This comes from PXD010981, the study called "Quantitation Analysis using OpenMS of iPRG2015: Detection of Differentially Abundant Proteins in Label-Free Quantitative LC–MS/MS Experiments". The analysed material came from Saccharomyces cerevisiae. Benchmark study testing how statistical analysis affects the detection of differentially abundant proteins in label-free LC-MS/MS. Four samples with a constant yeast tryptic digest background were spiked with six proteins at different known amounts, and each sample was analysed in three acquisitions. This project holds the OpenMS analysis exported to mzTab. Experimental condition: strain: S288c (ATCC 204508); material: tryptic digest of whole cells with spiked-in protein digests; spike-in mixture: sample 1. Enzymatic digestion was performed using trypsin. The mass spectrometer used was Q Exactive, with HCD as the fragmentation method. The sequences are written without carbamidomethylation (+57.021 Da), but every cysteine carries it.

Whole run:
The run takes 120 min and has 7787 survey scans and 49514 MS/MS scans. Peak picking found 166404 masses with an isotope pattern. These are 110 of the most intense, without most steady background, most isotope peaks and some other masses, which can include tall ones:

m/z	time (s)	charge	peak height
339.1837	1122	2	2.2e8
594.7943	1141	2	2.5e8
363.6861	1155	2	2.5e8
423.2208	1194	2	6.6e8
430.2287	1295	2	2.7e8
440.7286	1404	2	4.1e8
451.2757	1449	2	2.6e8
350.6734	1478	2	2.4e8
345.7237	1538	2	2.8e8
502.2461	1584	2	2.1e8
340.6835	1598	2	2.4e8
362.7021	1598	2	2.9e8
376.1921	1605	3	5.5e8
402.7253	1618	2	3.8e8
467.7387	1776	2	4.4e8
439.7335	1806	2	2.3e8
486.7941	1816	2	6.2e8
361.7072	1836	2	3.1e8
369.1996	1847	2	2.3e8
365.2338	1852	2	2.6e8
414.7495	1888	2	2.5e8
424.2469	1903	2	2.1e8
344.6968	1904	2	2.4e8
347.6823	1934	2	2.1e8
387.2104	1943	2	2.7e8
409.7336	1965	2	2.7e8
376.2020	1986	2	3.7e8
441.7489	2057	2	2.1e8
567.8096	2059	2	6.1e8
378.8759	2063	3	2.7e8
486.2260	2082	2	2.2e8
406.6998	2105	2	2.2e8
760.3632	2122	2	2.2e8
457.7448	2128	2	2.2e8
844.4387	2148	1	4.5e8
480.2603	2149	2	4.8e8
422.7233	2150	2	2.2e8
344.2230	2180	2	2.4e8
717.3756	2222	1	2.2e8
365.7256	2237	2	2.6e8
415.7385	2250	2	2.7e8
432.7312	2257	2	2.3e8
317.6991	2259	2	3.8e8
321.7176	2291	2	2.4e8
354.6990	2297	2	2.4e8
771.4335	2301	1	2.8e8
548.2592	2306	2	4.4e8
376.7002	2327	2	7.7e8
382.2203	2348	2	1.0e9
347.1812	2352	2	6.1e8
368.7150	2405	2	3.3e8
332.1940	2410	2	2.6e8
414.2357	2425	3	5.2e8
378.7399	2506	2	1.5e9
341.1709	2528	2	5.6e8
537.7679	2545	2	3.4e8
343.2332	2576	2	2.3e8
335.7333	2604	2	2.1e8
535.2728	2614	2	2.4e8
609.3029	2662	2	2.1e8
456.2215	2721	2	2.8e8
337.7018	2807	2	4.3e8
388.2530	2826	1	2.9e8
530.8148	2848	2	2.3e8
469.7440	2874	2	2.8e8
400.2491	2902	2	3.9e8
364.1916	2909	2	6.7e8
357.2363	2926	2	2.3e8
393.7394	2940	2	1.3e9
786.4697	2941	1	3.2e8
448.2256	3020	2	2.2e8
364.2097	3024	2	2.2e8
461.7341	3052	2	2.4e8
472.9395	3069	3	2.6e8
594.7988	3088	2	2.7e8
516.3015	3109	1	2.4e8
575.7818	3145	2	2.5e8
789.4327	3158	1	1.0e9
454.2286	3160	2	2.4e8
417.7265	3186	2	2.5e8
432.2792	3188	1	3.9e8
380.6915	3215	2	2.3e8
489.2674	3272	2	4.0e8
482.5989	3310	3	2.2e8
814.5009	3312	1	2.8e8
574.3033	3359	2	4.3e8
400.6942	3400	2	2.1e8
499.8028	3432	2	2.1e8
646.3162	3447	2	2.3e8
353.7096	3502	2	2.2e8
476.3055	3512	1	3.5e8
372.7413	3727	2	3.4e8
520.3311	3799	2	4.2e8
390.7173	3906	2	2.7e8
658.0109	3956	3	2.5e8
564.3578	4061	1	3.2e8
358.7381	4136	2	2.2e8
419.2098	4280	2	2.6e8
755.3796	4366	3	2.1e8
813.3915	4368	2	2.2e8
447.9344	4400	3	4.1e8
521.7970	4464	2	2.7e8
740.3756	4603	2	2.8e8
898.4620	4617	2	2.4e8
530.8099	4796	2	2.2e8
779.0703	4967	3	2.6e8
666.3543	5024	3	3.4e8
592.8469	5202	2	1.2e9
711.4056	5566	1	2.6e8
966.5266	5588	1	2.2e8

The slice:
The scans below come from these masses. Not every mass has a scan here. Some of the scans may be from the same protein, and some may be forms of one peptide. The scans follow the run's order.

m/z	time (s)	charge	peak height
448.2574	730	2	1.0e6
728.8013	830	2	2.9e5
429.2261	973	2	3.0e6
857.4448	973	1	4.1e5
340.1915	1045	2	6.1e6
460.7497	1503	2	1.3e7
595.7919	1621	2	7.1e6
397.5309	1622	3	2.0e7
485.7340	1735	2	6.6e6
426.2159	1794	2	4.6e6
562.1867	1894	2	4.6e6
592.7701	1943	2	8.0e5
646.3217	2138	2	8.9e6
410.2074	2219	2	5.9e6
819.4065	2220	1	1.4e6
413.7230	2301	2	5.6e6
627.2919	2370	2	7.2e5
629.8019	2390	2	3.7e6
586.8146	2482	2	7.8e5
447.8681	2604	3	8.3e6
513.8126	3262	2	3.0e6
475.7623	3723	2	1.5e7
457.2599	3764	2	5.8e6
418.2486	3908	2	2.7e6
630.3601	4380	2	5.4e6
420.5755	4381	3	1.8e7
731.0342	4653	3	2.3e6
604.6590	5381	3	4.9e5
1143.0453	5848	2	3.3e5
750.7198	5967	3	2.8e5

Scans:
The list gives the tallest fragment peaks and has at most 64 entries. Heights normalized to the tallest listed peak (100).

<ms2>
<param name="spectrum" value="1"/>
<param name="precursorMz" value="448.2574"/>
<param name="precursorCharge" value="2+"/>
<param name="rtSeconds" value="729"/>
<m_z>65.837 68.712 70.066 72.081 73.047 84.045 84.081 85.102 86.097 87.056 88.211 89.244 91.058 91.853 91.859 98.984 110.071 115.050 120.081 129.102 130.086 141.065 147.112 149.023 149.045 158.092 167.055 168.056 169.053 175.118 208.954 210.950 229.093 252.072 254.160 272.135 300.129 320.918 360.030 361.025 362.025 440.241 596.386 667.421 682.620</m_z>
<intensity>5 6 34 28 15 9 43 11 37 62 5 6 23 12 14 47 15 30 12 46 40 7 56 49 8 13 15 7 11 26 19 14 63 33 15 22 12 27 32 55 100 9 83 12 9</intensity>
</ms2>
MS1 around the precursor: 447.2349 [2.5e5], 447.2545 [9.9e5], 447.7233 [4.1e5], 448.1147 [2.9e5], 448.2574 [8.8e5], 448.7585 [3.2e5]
Top hit: GGNAPRPVK
ID confidence: 0.98
Source protein: RNA annealing protein YRA1 (YRA1, Q12159)
Peak labels: 70.066 = immonium P, 72.081 = immonium V, 84.081 = immonium K-NH3, 87.056 = a2+, 115.050 = b2+, 129.102 = y1-H2O+, 130.086 = y1-NH3+, 147.112 = y1+, 229.093 = b3+, 272.135 = a4+, 300.129 = b4+, 596.386 = y5+, 667.421 = y6+

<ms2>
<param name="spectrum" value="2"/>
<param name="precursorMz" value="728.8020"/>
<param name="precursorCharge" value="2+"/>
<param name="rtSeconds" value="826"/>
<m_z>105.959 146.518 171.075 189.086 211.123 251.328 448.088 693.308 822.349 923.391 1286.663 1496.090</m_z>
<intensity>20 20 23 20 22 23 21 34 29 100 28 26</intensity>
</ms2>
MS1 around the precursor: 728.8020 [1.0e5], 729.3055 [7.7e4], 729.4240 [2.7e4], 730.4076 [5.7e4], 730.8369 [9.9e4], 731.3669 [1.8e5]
Top hit: STSEETENTSESR
ID confidence: 0.90
Source protein: Silent chromatin protein ESC1 (ESC1, Q03661)
Peak labels: 171.075 = b2-H2O+, 189.086 = b2+, 693.308 = y6+, 822.349 = y7+, 923.391 = y8+

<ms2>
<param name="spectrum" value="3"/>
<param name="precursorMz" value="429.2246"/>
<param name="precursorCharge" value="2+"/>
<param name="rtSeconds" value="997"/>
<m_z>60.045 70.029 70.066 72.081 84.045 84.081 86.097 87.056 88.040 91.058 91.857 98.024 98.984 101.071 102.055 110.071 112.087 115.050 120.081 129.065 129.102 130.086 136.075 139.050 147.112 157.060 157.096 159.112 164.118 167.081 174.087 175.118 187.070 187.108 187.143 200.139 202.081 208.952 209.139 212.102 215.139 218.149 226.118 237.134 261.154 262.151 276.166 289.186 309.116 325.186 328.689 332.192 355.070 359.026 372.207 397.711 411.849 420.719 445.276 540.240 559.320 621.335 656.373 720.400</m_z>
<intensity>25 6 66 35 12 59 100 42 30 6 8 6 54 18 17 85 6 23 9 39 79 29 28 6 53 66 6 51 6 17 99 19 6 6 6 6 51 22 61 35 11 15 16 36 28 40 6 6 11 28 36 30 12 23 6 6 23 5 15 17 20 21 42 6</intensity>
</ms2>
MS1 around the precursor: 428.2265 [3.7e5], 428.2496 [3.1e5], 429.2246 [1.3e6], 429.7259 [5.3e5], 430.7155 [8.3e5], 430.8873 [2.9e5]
Top hit: NSPNIANK
ID confidence: 0.99
Source protein: Acyl carrier protein, mitochondrial (ACP1, P32463)
Peak labels: 60.045 = immonium S, 70.066 = immonium P, 84.081 = immonium K-NH3, 86.097 = immonium L/I, 87.056 = a1+, 129.102 = y1-H2O+, 130.086 = y1-NH3+, 147.112 = y1+, 174.087 = a2+, 202.081 = b2+, 261.154 = y2+, 325.186 = internal PNI, 328.689 = y6++, 332.192 = y3+, 372.207 = y7++, 445.276 = y4+, 559.320 = y5+, 656.373 = y6+

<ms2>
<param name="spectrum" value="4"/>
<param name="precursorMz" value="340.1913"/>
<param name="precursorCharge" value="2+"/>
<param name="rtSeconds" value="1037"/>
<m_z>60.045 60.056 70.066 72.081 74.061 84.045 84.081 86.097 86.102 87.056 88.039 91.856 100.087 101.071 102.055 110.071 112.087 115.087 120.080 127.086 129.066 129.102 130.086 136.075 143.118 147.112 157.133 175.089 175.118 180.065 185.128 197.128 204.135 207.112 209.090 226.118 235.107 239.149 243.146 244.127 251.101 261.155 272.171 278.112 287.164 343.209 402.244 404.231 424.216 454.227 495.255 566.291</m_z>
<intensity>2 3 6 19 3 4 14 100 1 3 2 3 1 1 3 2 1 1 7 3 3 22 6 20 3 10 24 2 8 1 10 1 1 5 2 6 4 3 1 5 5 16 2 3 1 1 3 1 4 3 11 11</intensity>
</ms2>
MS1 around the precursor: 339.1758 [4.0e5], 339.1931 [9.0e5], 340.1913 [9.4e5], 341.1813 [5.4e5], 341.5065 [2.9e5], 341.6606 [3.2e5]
Top hit: LAAGYGK
ID confidence: 0.90
Source protein: Large ribosomal subunit protein uL15 (RPL28, P02406)
Peak labels: 84.081 = immonium K-NH3, 86.097 = immonium L/I, 101.071 = internal AG-CO, 129.066 = internal AG, 129.102 = y1-H2O+, 130.086 = y1-NH3+, 136.075 = immonium Y, 147.112 = y1+, 157.133 = a2+, 185.128 = b2+, 204.135 = y2+, 278.112 = internal GYG, 424.216 = y4+, 495.255 = y5+, 566.291 = y6+

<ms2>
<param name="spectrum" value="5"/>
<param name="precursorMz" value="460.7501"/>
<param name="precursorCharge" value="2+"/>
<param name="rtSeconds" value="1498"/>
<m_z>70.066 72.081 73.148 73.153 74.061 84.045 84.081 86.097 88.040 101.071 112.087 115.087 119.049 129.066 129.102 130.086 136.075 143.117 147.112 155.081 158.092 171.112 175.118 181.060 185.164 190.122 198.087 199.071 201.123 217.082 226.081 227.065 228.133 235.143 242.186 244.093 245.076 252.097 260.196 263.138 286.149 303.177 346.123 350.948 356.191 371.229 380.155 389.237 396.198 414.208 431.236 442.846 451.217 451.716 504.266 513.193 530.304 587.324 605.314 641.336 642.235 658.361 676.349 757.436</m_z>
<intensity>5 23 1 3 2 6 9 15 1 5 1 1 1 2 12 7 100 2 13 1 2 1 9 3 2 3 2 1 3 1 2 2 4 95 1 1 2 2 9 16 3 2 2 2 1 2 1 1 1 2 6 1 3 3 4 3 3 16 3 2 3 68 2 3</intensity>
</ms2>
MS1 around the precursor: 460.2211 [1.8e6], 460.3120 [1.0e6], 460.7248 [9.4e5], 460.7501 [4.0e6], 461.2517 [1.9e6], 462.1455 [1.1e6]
Top hit: YVAGVQQR
ID confidence: 0.99
Source protein: Proteasome subunit alpha type-4 (PRE6, P40303)
Peak labels: 72.081 = immonium V, 84.045 = immonium Q-NH3, 101.071 = immonium Q, 112.087 = immonium R-NH3, 129.066 = internal AG, 136.075 = immonium Y, 143.117 = internal VA-CO, 158.092 = y1-NH3+, 171.112 = internal VA, 175.118 = y1+, 228.133 = internal VQ, 235.143 = a2+, 263.138 = b2+, 286.149 = y2-NH3+, 303.177 = y2+, 356.191 = internal VQQ, 414.208 = y3-NH3+, 431.236 = y3+, 530.304 = y4+, 587.324 = y5+, 641.336 = y6-NH3+, 658.361 = y6+, 757.436 = y7+

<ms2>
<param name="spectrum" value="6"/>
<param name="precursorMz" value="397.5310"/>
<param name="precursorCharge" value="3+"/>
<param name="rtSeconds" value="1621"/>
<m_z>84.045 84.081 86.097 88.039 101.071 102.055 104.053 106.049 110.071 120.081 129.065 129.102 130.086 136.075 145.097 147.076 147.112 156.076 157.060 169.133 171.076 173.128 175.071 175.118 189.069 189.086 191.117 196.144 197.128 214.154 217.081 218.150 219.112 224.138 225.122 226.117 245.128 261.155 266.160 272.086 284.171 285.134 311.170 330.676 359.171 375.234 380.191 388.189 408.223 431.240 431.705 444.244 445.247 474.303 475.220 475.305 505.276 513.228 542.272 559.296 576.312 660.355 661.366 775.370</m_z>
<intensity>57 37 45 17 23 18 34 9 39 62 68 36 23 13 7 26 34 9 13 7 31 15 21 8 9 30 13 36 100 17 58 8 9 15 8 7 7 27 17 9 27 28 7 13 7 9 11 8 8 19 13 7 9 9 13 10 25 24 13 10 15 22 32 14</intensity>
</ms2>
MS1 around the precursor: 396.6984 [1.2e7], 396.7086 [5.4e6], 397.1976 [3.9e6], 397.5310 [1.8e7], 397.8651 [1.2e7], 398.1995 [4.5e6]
Top hit: QISSDTQFHK
ID confidence: 0.99
Source protein: Acyl carrier protein, mitochondrial (ACP1, P32463)
Peak labels: 84.045 = immonium Q-NH3, 84.081 = immonium K-NH3, 86.097 = immonium L/I, 88.039 = immonium D, 101.071 = a1+, 110.071 = immonium H, 120.081 = immonium F, 129.102 = y1-H2O+, 130.086 = y1-NH3+, 147.112 = y1+, 214.154 = a2+, 224.138 = b2-H2O+, 225.122 = b2-NH3+, 266.160 = y2-H2O+, 284.171 = y2+, 311.170 = b3-H2O+, 330.676 = y5++, 388.189 = y6++, 431.240 = y3+, 431.705 = y7++, 475.220 = y8++, 513.228 = b5-H2O+, 542.272 = y4-NH3+, 559.296 = y4+, 775.370 = y6+

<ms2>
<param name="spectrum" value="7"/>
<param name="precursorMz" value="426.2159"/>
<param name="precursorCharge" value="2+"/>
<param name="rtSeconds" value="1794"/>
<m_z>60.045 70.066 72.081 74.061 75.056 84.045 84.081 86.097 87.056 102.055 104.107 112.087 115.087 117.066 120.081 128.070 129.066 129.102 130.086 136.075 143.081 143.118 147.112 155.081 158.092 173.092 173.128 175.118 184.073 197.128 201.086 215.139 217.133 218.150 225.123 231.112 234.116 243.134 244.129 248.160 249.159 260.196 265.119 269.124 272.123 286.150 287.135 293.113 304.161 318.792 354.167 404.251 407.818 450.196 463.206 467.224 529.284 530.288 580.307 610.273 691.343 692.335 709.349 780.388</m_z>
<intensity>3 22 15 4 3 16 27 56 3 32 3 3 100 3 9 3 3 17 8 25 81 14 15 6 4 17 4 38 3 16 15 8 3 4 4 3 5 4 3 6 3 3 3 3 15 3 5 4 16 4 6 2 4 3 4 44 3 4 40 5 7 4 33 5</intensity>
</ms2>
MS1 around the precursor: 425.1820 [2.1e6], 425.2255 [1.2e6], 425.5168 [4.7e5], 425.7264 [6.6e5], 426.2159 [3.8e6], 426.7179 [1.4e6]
Top hit: AAELYER
ID confidence: 0.99
Source protein: General transcriptional corepressor CYC8 (CYC8, P14922)
Peak labels: 84.045 = immonium E-H2O, 86.097 = immonium L/I, 102.055 = immonium E, 112.087 = immonium R-NH3, 115.087 = a2+, 136.075 = immonium Y, 143.081 = b2+, 158.092 = y1-NH3+, 173.092 = internal AE-CO, 175.118 = y1+, 201.086 = internal AE, 215.139 = internal EL-CO, 225.123 = internal EL-H2O, 243.134 = internal EL, 244.129 = a3+, 265.119 = internal YE-CO, 272.123 = b3+, 286.150 = y2-H2O+, 287.135 = y2-NH3+, 293.113 = internal YE, 304.161 = y2+, 450.196 = y3-NH3+, 467.224 = y3+, 580.307 = y4+, 691.343 = y5-H2O+, 709.349 = y5+, 780.388 = y6+

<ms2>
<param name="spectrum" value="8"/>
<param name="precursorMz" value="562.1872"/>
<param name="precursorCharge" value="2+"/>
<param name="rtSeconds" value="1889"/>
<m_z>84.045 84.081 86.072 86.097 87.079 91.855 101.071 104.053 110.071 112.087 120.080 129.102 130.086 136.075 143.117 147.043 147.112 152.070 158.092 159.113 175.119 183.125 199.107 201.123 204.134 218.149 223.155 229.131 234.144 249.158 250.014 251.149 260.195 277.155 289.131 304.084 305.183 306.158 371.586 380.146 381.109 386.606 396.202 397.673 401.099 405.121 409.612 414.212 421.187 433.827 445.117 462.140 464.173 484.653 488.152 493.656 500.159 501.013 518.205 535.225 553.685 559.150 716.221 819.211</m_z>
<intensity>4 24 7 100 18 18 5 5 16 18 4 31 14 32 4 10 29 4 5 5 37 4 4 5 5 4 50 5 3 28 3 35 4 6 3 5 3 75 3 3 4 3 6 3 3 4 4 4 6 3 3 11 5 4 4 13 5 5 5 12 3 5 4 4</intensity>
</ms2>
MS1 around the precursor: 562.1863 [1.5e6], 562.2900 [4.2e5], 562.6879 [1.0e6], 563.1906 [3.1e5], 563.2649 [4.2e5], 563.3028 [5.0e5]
Top hit: not identified

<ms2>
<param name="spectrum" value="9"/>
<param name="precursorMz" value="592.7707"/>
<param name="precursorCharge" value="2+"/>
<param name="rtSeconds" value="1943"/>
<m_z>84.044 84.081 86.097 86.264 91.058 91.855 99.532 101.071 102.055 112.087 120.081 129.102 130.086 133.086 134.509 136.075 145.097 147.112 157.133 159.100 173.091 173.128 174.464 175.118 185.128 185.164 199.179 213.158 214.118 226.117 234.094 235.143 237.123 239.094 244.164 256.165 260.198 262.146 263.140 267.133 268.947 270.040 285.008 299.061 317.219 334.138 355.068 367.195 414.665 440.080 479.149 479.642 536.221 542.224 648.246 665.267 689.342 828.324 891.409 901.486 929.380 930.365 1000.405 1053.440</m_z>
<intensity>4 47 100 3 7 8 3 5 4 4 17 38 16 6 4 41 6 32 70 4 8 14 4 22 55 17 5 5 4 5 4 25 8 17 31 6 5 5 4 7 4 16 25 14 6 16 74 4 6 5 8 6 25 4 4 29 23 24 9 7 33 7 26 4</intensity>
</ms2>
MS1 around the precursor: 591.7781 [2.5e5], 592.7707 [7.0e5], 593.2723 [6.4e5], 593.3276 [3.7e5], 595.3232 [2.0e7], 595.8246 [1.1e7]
Top hit: ALATYENCSR
ID confidence: 0.99
Source protein: Trafficking protein particle complex III-specific subunit 85 (TRS85, P46944)
Peak labels: 84.044 = immonium E-H2O, 86.097 = immonium L/I, 102.055 = immonium E, 112.087 = immonium R-NH3, 136.075 = immonium Y, 145.097 = internal AT-CO, 157.133 = a2+, 173.091 = internal AT, 175.118 = y1+, 185.128 = b2+, 256.165 = b3+, 262.146 = y2+, 414.665 = y6++, 536.221 = y4+, 648.246 = y5-NH3+, 665.267 = y5+, 828.324 = y6+, 929.380 = y7+, 1000.405 = y8+

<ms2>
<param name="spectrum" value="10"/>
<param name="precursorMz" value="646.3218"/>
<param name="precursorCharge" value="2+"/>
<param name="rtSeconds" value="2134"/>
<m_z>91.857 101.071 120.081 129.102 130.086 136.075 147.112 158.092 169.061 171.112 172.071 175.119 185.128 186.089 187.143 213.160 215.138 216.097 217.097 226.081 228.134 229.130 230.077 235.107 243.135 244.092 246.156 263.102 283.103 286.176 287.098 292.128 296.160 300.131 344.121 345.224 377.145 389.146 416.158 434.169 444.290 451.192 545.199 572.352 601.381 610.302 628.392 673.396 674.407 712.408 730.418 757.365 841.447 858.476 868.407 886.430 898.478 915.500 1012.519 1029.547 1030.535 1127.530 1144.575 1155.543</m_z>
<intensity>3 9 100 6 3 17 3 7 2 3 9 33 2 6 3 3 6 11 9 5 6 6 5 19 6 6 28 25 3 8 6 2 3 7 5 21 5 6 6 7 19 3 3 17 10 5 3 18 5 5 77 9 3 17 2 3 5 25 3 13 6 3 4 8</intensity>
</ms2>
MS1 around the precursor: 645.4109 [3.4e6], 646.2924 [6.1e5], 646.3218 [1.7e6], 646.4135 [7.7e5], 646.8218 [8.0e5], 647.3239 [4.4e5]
Top hit: FDNGQGTQVVAR
ID confidence: 0.99
Source protein: Cell division control protein 12 (CDC12, P32468)
Peak labels: 101.071 = immonium Q, 120.081 = immonium F, 158.092 = y1-NH3+, 171.112 = internal VA, 172.071 = internal NG, 175.119 = y1+, 186.089 = internal GQ, 228.134 = internal QV, 229.130 = y2-NH3+, 230.077 = internal DN, 235.107 = a2+, 246.156 = y2+, 263.102 = b2+, 287.098 = internal DNG, 300.131 = internal NGQ, 345.224 = y3+, 377.145 = b3+, 416.158 = b4-H2O+, 434.169 = b4+, 444.290 = y4+, 545.199 = b5-NH3+, 572.352 = y5+, 673.396 = y6+, 712.408 = y7-H2O+, 730.418 = y7+, 841.447 = y8-NH3+, 858.476 = y8+, 898.478 = y9-NH3+, 915.500 = y9+, 1012.519 = y10-NH3+, 1029.547 = y10+, 1127.530 = y11-NH3+, 1144.575 = y11+

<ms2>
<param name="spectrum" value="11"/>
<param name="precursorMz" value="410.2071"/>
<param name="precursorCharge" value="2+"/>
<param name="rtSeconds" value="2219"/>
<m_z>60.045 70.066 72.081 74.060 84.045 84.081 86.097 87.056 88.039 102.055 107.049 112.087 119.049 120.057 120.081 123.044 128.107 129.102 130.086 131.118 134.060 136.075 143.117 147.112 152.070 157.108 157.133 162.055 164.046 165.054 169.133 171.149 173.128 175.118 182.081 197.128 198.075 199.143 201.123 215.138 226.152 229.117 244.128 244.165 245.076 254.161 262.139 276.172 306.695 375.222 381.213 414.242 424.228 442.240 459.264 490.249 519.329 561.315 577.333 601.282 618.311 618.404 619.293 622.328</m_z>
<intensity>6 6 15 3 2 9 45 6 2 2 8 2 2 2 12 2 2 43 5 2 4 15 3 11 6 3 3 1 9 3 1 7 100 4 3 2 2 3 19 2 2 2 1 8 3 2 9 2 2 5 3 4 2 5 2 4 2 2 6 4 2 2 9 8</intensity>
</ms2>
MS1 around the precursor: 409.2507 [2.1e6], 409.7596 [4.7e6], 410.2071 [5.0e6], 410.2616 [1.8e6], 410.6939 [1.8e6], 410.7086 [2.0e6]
Top hit: SLEDLDK
ID confidence: 0.90
Runners-up: SIEDIDK, 0.10
Source protein: RNA annealing protein YRA1 (YRA1, Q12159) (or a close relative)
Peak labels, taking the likeliest candidate: 60.045 = a1+, 84.045 = immonium E-H2O, 84.081 = immonium K-NH3, 86.097 = immonium L/I, 88.039 = immonium D, 102.055 = immonium E, 129.102 = y1-H2O+, 130.086 = y1-NH3+, 147.112 = y1+, 173.128 = a2+, 201.123 = b2+, 229.117 = internal DL, 244.128 = y2-H2O+, 245.076 = internal ED, 262.139 = y2+, 375.222 = y3+, 490.249 = y4+, 601.282 = y5-H2O+, 619.293 = y5+

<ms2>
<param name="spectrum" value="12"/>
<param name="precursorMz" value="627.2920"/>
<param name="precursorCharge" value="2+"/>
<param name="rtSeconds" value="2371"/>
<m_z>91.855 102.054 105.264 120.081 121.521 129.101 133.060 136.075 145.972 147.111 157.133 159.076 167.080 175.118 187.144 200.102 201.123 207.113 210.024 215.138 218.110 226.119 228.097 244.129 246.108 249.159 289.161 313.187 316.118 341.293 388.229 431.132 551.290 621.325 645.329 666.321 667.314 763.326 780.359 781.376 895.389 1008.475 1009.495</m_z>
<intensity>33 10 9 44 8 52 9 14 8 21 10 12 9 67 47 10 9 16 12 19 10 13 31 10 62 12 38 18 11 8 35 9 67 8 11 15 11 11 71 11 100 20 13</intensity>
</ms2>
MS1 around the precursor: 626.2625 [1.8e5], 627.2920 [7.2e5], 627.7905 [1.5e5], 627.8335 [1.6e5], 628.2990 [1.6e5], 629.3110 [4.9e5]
Top hit: SGTLDNDYVNR
ID confidence: 0.99
Source protein: Uncharacterized protein YDR239C (YDR239C, Q03780)
Peak labels: 136.075 = immonium Y, 159.076 = internal GT, 175.118 = y1+, 187.144 = internal TL-CO, 215.138 = internal TL, 218.110 = a3+, 228.097 = b3-H2O+, 246.108 = b3+, 289.161 = y2+, 388.229 = y3+, 551.290 = y4+, 666.321 = y5+, 763.326 = y6-NH3+, 780.359 = y6+, 895.389 = y7+, 1008.475 = y8+

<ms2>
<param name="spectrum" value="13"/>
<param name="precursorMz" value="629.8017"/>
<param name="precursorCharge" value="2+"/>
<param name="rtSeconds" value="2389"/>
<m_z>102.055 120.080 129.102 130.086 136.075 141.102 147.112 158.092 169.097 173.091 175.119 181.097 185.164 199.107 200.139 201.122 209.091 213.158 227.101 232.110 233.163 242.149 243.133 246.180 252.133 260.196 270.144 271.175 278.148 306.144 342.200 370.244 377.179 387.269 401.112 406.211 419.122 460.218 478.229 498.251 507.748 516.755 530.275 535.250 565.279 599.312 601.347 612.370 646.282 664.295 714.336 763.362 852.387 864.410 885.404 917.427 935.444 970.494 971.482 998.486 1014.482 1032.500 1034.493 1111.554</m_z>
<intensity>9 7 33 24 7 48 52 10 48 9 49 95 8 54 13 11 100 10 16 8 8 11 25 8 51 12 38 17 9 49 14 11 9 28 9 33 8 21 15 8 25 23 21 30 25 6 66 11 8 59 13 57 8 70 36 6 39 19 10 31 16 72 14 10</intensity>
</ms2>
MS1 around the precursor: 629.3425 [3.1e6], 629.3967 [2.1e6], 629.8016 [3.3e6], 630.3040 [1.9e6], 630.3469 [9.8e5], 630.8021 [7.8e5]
Top hit: EPPATVEECVK
ID confidence: 0.99
Source protein: Proteasome subunit alpha type-4 (PRE6, P40303)
Peak labels: 102.055 = a1+, 129.102 = y1-H2O+, 130.086 = y1-NH3+, 141.102 = internal PA-CO, 147.112 = y1+, 169.097 = internal PA, 173.091 = internal AT, 199.107 = a2+, 201.122 = internal TV, 209.091 = b2-H2O+, 227.101 = b2+, 246.180 = y2+, 252.133 = internal PAT-H2O, 270.144 = internal PAT, 306.144 = b3-H2O+, 377.179 = b4-H2O+, 401.112 = internal EEC-H2O, 406.211 = y3+, 419.122 = internal EEC, 478.229 = b5-H2O+, 498.251 = internal PATVE, 507.748 = y9-H2O++, 516.755 = y9++, 535.250 = y4+, 565.279 = y10++, 646.282 = y5-H2O+, 664.295 = y5+, 763.362 = y6+, 864.410 = y7+, 917.427 = y8-H2O+, 935.444 = y8+, 1014.482 = y9-H2O+, 1032.500 = y9+

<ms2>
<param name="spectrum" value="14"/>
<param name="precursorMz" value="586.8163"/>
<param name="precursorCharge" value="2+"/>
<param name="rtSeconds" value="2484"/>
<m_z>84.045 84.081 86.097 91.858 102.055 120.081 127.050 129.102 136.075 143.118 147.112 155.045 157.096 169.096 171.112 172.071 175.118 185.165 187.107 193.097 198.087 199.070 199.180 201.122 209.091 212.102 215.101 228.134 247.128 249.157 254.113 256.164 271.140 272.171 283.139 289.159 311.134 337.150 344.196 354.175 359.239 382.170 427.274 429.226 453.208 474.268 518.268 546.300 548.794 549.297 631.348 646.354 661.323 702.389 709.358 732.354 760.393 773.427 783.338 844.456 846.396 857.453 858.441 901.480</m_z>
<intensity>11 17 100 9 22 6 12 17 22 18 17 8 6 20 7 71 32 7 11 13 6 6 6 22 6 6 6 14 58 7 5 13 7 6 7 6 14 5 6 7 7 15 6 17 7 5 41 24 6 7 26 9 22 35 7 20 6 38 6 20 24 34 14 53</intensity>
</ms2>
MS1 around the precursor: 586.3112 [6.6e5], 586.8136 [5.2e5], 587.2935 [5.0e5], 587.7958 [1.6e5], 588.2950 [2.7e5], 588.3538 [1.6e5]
Top hit: unassigned

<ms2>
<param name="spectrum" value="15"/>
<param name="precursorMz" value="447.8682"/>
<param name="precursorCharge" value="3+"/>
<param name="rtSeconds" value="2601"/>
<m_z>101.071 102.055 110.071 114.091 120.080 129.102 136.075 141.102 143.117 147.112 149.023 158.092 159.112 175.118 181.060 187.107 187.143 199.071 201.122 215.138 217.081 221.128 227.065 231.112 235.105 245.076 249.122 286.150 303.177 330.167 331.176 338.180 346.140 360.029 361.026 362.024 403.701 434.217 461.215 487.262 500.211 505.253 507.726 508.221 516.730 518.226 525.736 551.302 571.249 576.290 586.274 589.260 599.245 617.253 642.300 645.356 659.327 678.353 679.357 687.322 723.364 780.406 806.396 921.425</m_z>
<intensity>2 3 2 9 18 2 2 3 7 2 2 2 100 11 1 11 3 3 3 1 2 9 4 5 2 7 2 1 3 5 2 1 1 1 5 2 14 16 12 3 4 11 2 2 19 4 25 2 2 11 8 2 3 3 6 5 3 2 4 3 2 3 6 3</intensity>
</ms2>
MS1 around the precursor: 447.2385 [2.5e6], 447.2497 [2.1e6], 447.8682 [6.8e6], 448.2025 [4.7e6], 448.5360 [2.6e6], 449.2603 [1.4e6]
Top hit: no reliable match

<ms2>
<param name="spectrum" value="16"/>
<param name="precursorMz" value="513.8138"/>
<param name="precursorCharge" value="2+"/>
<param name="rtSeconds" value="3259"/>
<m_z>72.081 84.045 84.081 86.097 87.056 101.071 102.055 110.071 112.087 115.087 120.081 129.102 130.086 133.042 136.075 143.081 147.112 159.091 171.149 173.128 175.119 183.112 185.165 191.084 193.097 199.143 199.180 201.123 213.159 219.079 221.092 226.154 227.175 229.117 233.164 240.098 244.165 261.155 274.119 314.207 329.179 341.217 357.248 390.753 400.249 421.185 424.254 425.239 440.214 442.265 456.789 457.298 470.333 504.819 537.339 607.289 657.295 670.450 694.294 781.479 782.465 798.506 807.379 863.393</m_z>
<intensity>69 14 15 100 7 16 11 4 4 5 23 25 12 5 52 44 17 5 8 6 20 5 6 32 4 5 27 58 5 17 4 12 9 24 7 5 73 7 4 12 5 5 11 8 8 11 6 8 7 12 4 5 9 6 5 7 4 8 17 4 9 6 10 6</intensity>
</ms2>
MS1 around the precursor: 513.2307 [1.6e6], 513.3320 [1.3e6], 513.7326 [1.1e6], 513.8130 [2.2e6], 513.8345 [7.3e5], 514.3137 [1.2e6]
Top hit: VEQTVLIPK
ID confidence: 0.99
Source protein: Transcriptional regulatory protein UME1 (UME1, Q03010)
Peak labels: 72.081 = immonium V, 84.045 = immonium E-H2O, 84.081 = immonium K-NH3, 86.097 = immonium L/I, 101.071 = immonium Q, 102.055 = immonium E, 129.102 = y1-H2O+, 130.086 = y1-NH3+, 147.112 = y1+, 185.165 = internal VL-CO, 199.180 = internal LI-CO, 201.123 = a2+, 213.159 = internal VL, 226.154 = y2-H2O+, 227.175 = internal LI, 229.117 = b2+, 244.165 = y2+, 314.207 = internal TVL, 329.179 = a3+, 357.248 = y3+, 390.753 = y7-H2O++, 440.214 = b4-H2O+, 442.265 = internal QTVL, 470.333 = y4+, 670.450 = y6+, 781.479 = y7-NH3+, 798.506 = y7+

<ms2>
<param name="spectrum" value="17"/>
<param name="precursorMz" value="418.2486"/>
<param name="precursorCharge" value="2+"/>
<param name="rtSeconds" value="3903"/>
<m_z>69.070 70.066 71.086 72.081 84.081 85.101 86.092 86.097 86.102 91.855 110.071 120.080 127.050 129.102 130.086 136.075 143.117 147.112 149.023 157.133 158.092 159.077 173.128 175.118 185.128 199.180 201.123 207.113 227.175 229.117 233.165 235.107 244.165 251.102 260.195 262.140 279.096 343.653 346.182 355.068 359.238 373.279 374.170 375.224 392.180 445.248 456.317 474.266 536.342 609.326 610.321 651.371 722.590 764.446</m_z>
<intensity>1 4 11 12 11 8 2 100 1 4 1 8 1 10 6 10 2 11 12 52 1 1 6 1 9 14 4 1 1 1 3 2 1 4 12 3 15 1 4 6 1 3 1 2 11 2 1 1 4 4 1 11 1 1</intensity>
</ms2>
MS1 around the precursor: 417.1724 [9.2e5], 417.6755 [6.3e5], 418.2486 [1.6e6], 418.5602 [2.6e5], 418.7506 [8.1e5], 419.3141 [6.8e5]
Top hit: ALDYLLK
ID confidence: 0.99
Source protein: General transcriptional corepressor CYC8 (CYC8, P14922)
Peak labels: 84.081 = immonium K-NH3, 86.097 = immonium L/I, 129.102 = y1-H2O+, 130.086 = y1-NH3+, 136.075 = immonium Y, 147.112 = y1+, 157.133 = a2+, 185.128 = b2+, 199.180 = internal LL-CO, 201.123 = internal LD-CO, 227.175 = internal LL, 229.117 = internal LD, 251.102 = internal DY-CO, 260.195 = y2+, 279.096 = internal DY, 373.279 = y3+, 392.180 = internal LDY, 536.342 = y4+, 651.371 = y5+, 764.446 = y6+

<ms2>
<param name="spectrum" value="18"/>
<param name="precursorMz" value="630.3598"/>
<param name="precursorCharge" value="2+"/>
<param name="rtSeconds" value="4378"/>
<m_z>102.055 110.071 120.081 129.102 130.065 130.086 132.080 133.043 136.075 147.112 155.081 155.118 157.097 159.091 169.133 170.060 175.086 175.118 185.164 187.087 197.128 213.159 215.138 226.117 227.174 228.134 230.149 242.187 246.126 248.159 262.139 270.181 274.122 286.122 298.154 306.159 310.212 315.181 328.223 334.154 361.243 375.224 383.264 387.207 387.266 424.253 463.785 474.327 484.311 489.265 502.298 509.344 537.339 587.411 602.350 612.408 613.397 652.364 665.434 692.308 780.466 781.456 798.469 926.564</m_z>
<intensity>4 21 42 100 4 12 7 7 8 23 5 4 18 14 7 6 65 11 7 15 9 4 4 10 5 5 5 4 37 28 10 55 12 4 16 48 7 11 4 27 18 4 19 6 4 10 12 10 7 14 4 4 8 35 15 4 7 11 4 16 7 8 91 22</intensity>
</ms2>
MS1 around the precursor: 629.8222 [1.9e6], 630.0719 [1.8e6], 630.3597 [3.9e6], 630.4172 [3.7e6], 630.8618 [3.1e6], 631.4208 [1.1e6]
Top hit: FWKPVLNLDK
ID confidence: 0.99
Source protein: Large ribosomal subunit protein uL15 (RPL28, P02406)
Peak labels: 120.081 = immonium F, 129.102 = y1-H2O+, 130.086 = y1-NH3+, 147.112 = y1+, 159.091 = immonium W, 262.139 = y2+, 306.159 = a2+, 310.212 = internal PVL, 334.154 = b2+, 375.224 = y3+, 424.253 = internal PVLN, 463.785 = y8++, 489.265 = y4+, 537.339 = internal PVLNL, 602.350 = y5+, 652.364 = internal PVLNLD, 780.466 = y7-H2O+, 798.469 = y7+, 926.564 = y8+

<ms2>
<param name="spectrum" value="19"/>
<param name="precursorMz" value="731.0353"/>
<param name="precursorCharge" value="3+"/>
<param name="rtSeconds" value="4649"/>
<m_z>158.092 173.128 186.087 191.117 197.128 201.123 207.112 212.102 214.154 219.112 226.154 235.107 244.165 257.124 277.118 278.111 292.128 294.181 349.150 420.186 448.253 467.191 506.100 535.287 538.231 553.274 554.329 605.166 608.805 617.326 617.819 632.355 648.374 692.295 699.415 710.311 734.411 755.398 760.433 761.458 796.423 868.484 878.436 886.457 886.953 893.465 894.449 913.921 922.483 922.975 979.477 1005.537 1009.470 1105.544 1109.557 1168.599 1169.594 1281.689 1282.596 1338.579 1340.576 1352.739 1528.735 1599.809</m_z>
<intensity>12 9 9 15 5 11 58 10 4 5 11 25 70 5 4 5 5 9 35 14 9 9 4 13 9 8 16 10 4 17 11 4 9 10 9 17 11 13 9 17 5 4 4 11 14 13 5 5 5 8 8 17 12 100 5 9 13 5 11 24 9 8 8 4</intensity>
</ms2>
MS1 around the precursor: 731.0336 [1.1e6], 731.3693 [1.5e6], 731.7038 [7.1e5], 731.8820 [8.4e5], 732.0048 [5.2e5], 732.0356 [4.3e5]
Top hit: AYNAYQQALYHLSNPNVPK
ID confidence: 0.99
Source protein: General transcriptional corepressor CYC8 (CYC8, P14922)
Peak labels: 207.112 = a2+, 226.154 = y2-H2O+, 235.107 = b2+, 244.165 = y2+, 349.150 = b3+, 420.186 = b4+, 554.329 = y5+, 755.398 = y7+, 868.484 = y8+, 886.457 = y15++, 886.953 = y15++ 13C, 1005.537 = y9+, 1168.599 = y10+, 1169.594 = y10+ 13C, 1281.689 = y11+, 1352.739 = y12+

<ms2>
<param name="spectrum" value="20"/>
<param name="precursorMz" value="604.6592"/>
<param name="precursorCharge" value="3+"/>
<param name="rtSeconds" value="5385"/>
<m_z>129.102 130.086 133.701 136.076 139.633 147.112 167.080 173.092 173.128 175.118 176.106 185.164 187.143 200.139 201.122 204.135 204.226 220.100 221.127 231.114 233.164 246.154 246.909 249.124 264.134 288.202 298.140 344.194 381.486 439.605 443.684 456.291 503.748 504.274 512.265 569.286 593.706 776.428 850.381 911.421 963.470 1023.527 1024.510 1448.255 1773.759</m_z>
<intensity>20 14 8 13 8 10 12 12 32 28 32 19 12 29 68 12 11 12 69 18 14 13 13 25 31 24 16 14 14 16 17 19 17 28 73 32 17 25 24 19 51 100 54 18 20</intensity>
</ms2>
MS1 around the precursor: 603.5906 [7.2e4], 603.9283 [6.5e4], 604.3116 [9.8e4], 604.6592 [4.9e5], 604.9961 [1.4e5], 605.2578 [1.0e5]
Top hit: FTISLLNPDGHISELR
ID confidence: 0.90
Source protein: Protein ROD1 (ROD1, Q02805)
Peak labels: 175.118 = y1+, 221.127 = a2+, 231.114 = b2-H2O+, 249.124 = b2+, 288.202 = y2+, 344.194 = b3-H2O+, 503.748 = y9-NH3++, 504.274 = y4+, 512.265 = y9++, 569.286 = y10++, 1023.527 = y9+

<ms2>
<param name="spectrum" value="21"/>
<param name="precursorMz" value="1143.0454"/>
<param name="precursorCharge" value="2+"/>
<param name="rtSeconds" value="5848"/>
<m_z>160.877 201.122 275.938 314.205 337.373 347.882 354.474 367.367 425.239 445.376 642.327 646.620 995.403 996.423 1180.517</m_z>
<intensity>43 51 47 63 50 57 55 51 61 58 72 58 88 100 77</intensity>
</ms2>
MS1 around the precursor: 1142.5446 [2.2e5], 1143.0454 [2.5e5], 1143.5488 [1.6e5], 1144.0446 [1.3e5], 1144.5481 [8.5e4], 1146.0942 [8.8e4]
Top hit: IISISDFNTLANPSMEDMASK with an M+1 precursor
ID confidence: 0.60
Source protein: Nuclear migration protein NUM1 (NUM1, Q00402), if the peptide is right
Peak labels: 314.205 = b3+, 995.403 = y9+, 1180.517 = y11+

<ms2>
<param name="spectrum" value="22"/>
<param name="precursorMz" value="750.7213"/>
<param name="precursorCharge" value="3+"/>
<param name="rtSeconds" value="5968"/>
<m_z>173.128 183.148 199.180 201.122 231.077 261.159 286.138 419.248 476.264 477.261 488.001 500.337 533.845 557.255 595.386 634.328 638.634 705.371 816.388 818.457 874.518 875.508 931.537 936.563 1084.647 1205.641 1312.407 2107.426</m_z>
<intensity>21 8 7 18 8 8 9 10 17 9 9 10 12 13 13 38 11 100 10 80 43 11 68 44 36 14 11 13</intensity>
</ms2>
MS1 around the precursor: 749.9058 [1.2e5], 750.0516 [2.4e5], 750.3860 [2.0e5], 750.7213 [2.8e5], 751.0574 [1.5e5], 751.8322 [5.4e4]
Top hit: LDDPKSPYQCIILASAGLMR with an M+2 precursor
ID confidence: 0.90
Source protein: Porphobilinogen deaminase (HEM3, P28789)
Peak labels: 201.122 = a2+, 419.248 = y3+, 476.264 = y4+, 634.328 = y6+, 705.371 = y7+, 818.457 = y8+, 931.537 = y9+

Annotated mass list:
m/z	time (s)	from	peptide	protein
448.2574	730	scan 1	GGNAPRPVK	YRA1
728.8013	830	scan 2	STSEETENTSESR	ESC1
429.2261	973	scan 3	NSPNIANK	ACP1
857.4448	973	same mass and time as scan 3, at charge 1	NSPNIANK	ACP1
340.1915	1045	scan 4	LAAGYGK	RPL28
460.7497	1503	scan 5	YVAGVQQR	PRE6
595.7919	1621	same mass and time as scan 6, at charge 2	QISSDTQFHK	ACP1
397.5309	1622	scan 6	QISSDTQFHK	ACP1
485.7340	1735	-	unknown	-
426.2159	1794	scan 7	AAELYER	CYC8
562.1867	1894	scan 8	unknown	-
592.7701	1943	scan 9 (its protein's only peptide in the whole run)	ALATYENCSR	TRS85 (rests on one peptide)
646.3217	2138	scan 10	FDNGQGTQVVAR	CDC12
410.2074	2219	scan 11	SLEDLDK	YRA1 (or a close relative)
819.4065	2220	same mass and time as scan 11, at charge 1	SLEDLDK	YRA1 (or a close relative)
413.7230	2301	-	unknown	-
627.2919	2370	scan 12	SGTLDNDYVNR	YDR239C
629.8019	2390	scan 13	EPPATVEECVK	PRE6
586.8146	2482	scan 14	unknown	-
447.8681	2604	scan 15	unknown	-
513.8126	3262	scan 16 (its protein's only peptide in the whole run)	VEQTVLIPK	UME1 (rests on one peptide)
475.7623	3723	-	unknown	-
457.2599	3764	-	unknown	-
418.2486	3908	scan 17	ALDYLLK	CYC8
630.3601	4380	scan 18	FWKPVLNLDK	RPL28
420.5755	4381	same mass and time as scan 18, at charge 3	FWKPVLNLDK	RPL28
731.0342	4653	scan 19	AYNAYQQALYHLSNPNVPK	CYC8
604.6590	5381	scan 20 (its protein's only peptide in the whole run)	FTISLLNPDGHISELR	ROD1 (rests on one peptide)
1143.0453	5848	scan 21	IISISDFNTLANPSMEDMASK with an M+1 precursor (uncertain)	NUM1, if the peptide is right
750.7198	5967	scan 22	LDDPKSPYQCIILASAGLMR with an M+2 precursor	HEM3

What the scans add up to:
- Scans 1 and 11: 2 peptides of RNA annealing protein YRA1 (YRA1, Q12159). These scans cover residues 178-186 and 211-217 of its 226 residues. 1 of the peptides could also come from a close relative.
- Scans 3 and 6: 2 peptides of Acyl carrier protein, mitochondrial (ACP1, P32463). These scans cover residues 59-76 of its 125 residues.
- Scans 4 and 18: 2 peptides of Large ribosomal subunit protein uL15 (RPL28, P02406). These scans cover residues 68-77 and 105-111 of its 149 residues.
- Scans 5 and 13: 2 peptides of Proteasome subunit alpha type-4 (PRE6, P40303). These scans cover residues 112-119 and 183-193 of its 254 residues.
- Scans 7, 17 and 19: 3 peptides of General transcriptional corepressor CYC8 (CYC8, P14922). These scans cover residues 99-105, 133-151 and 281-287 of its 966 residues.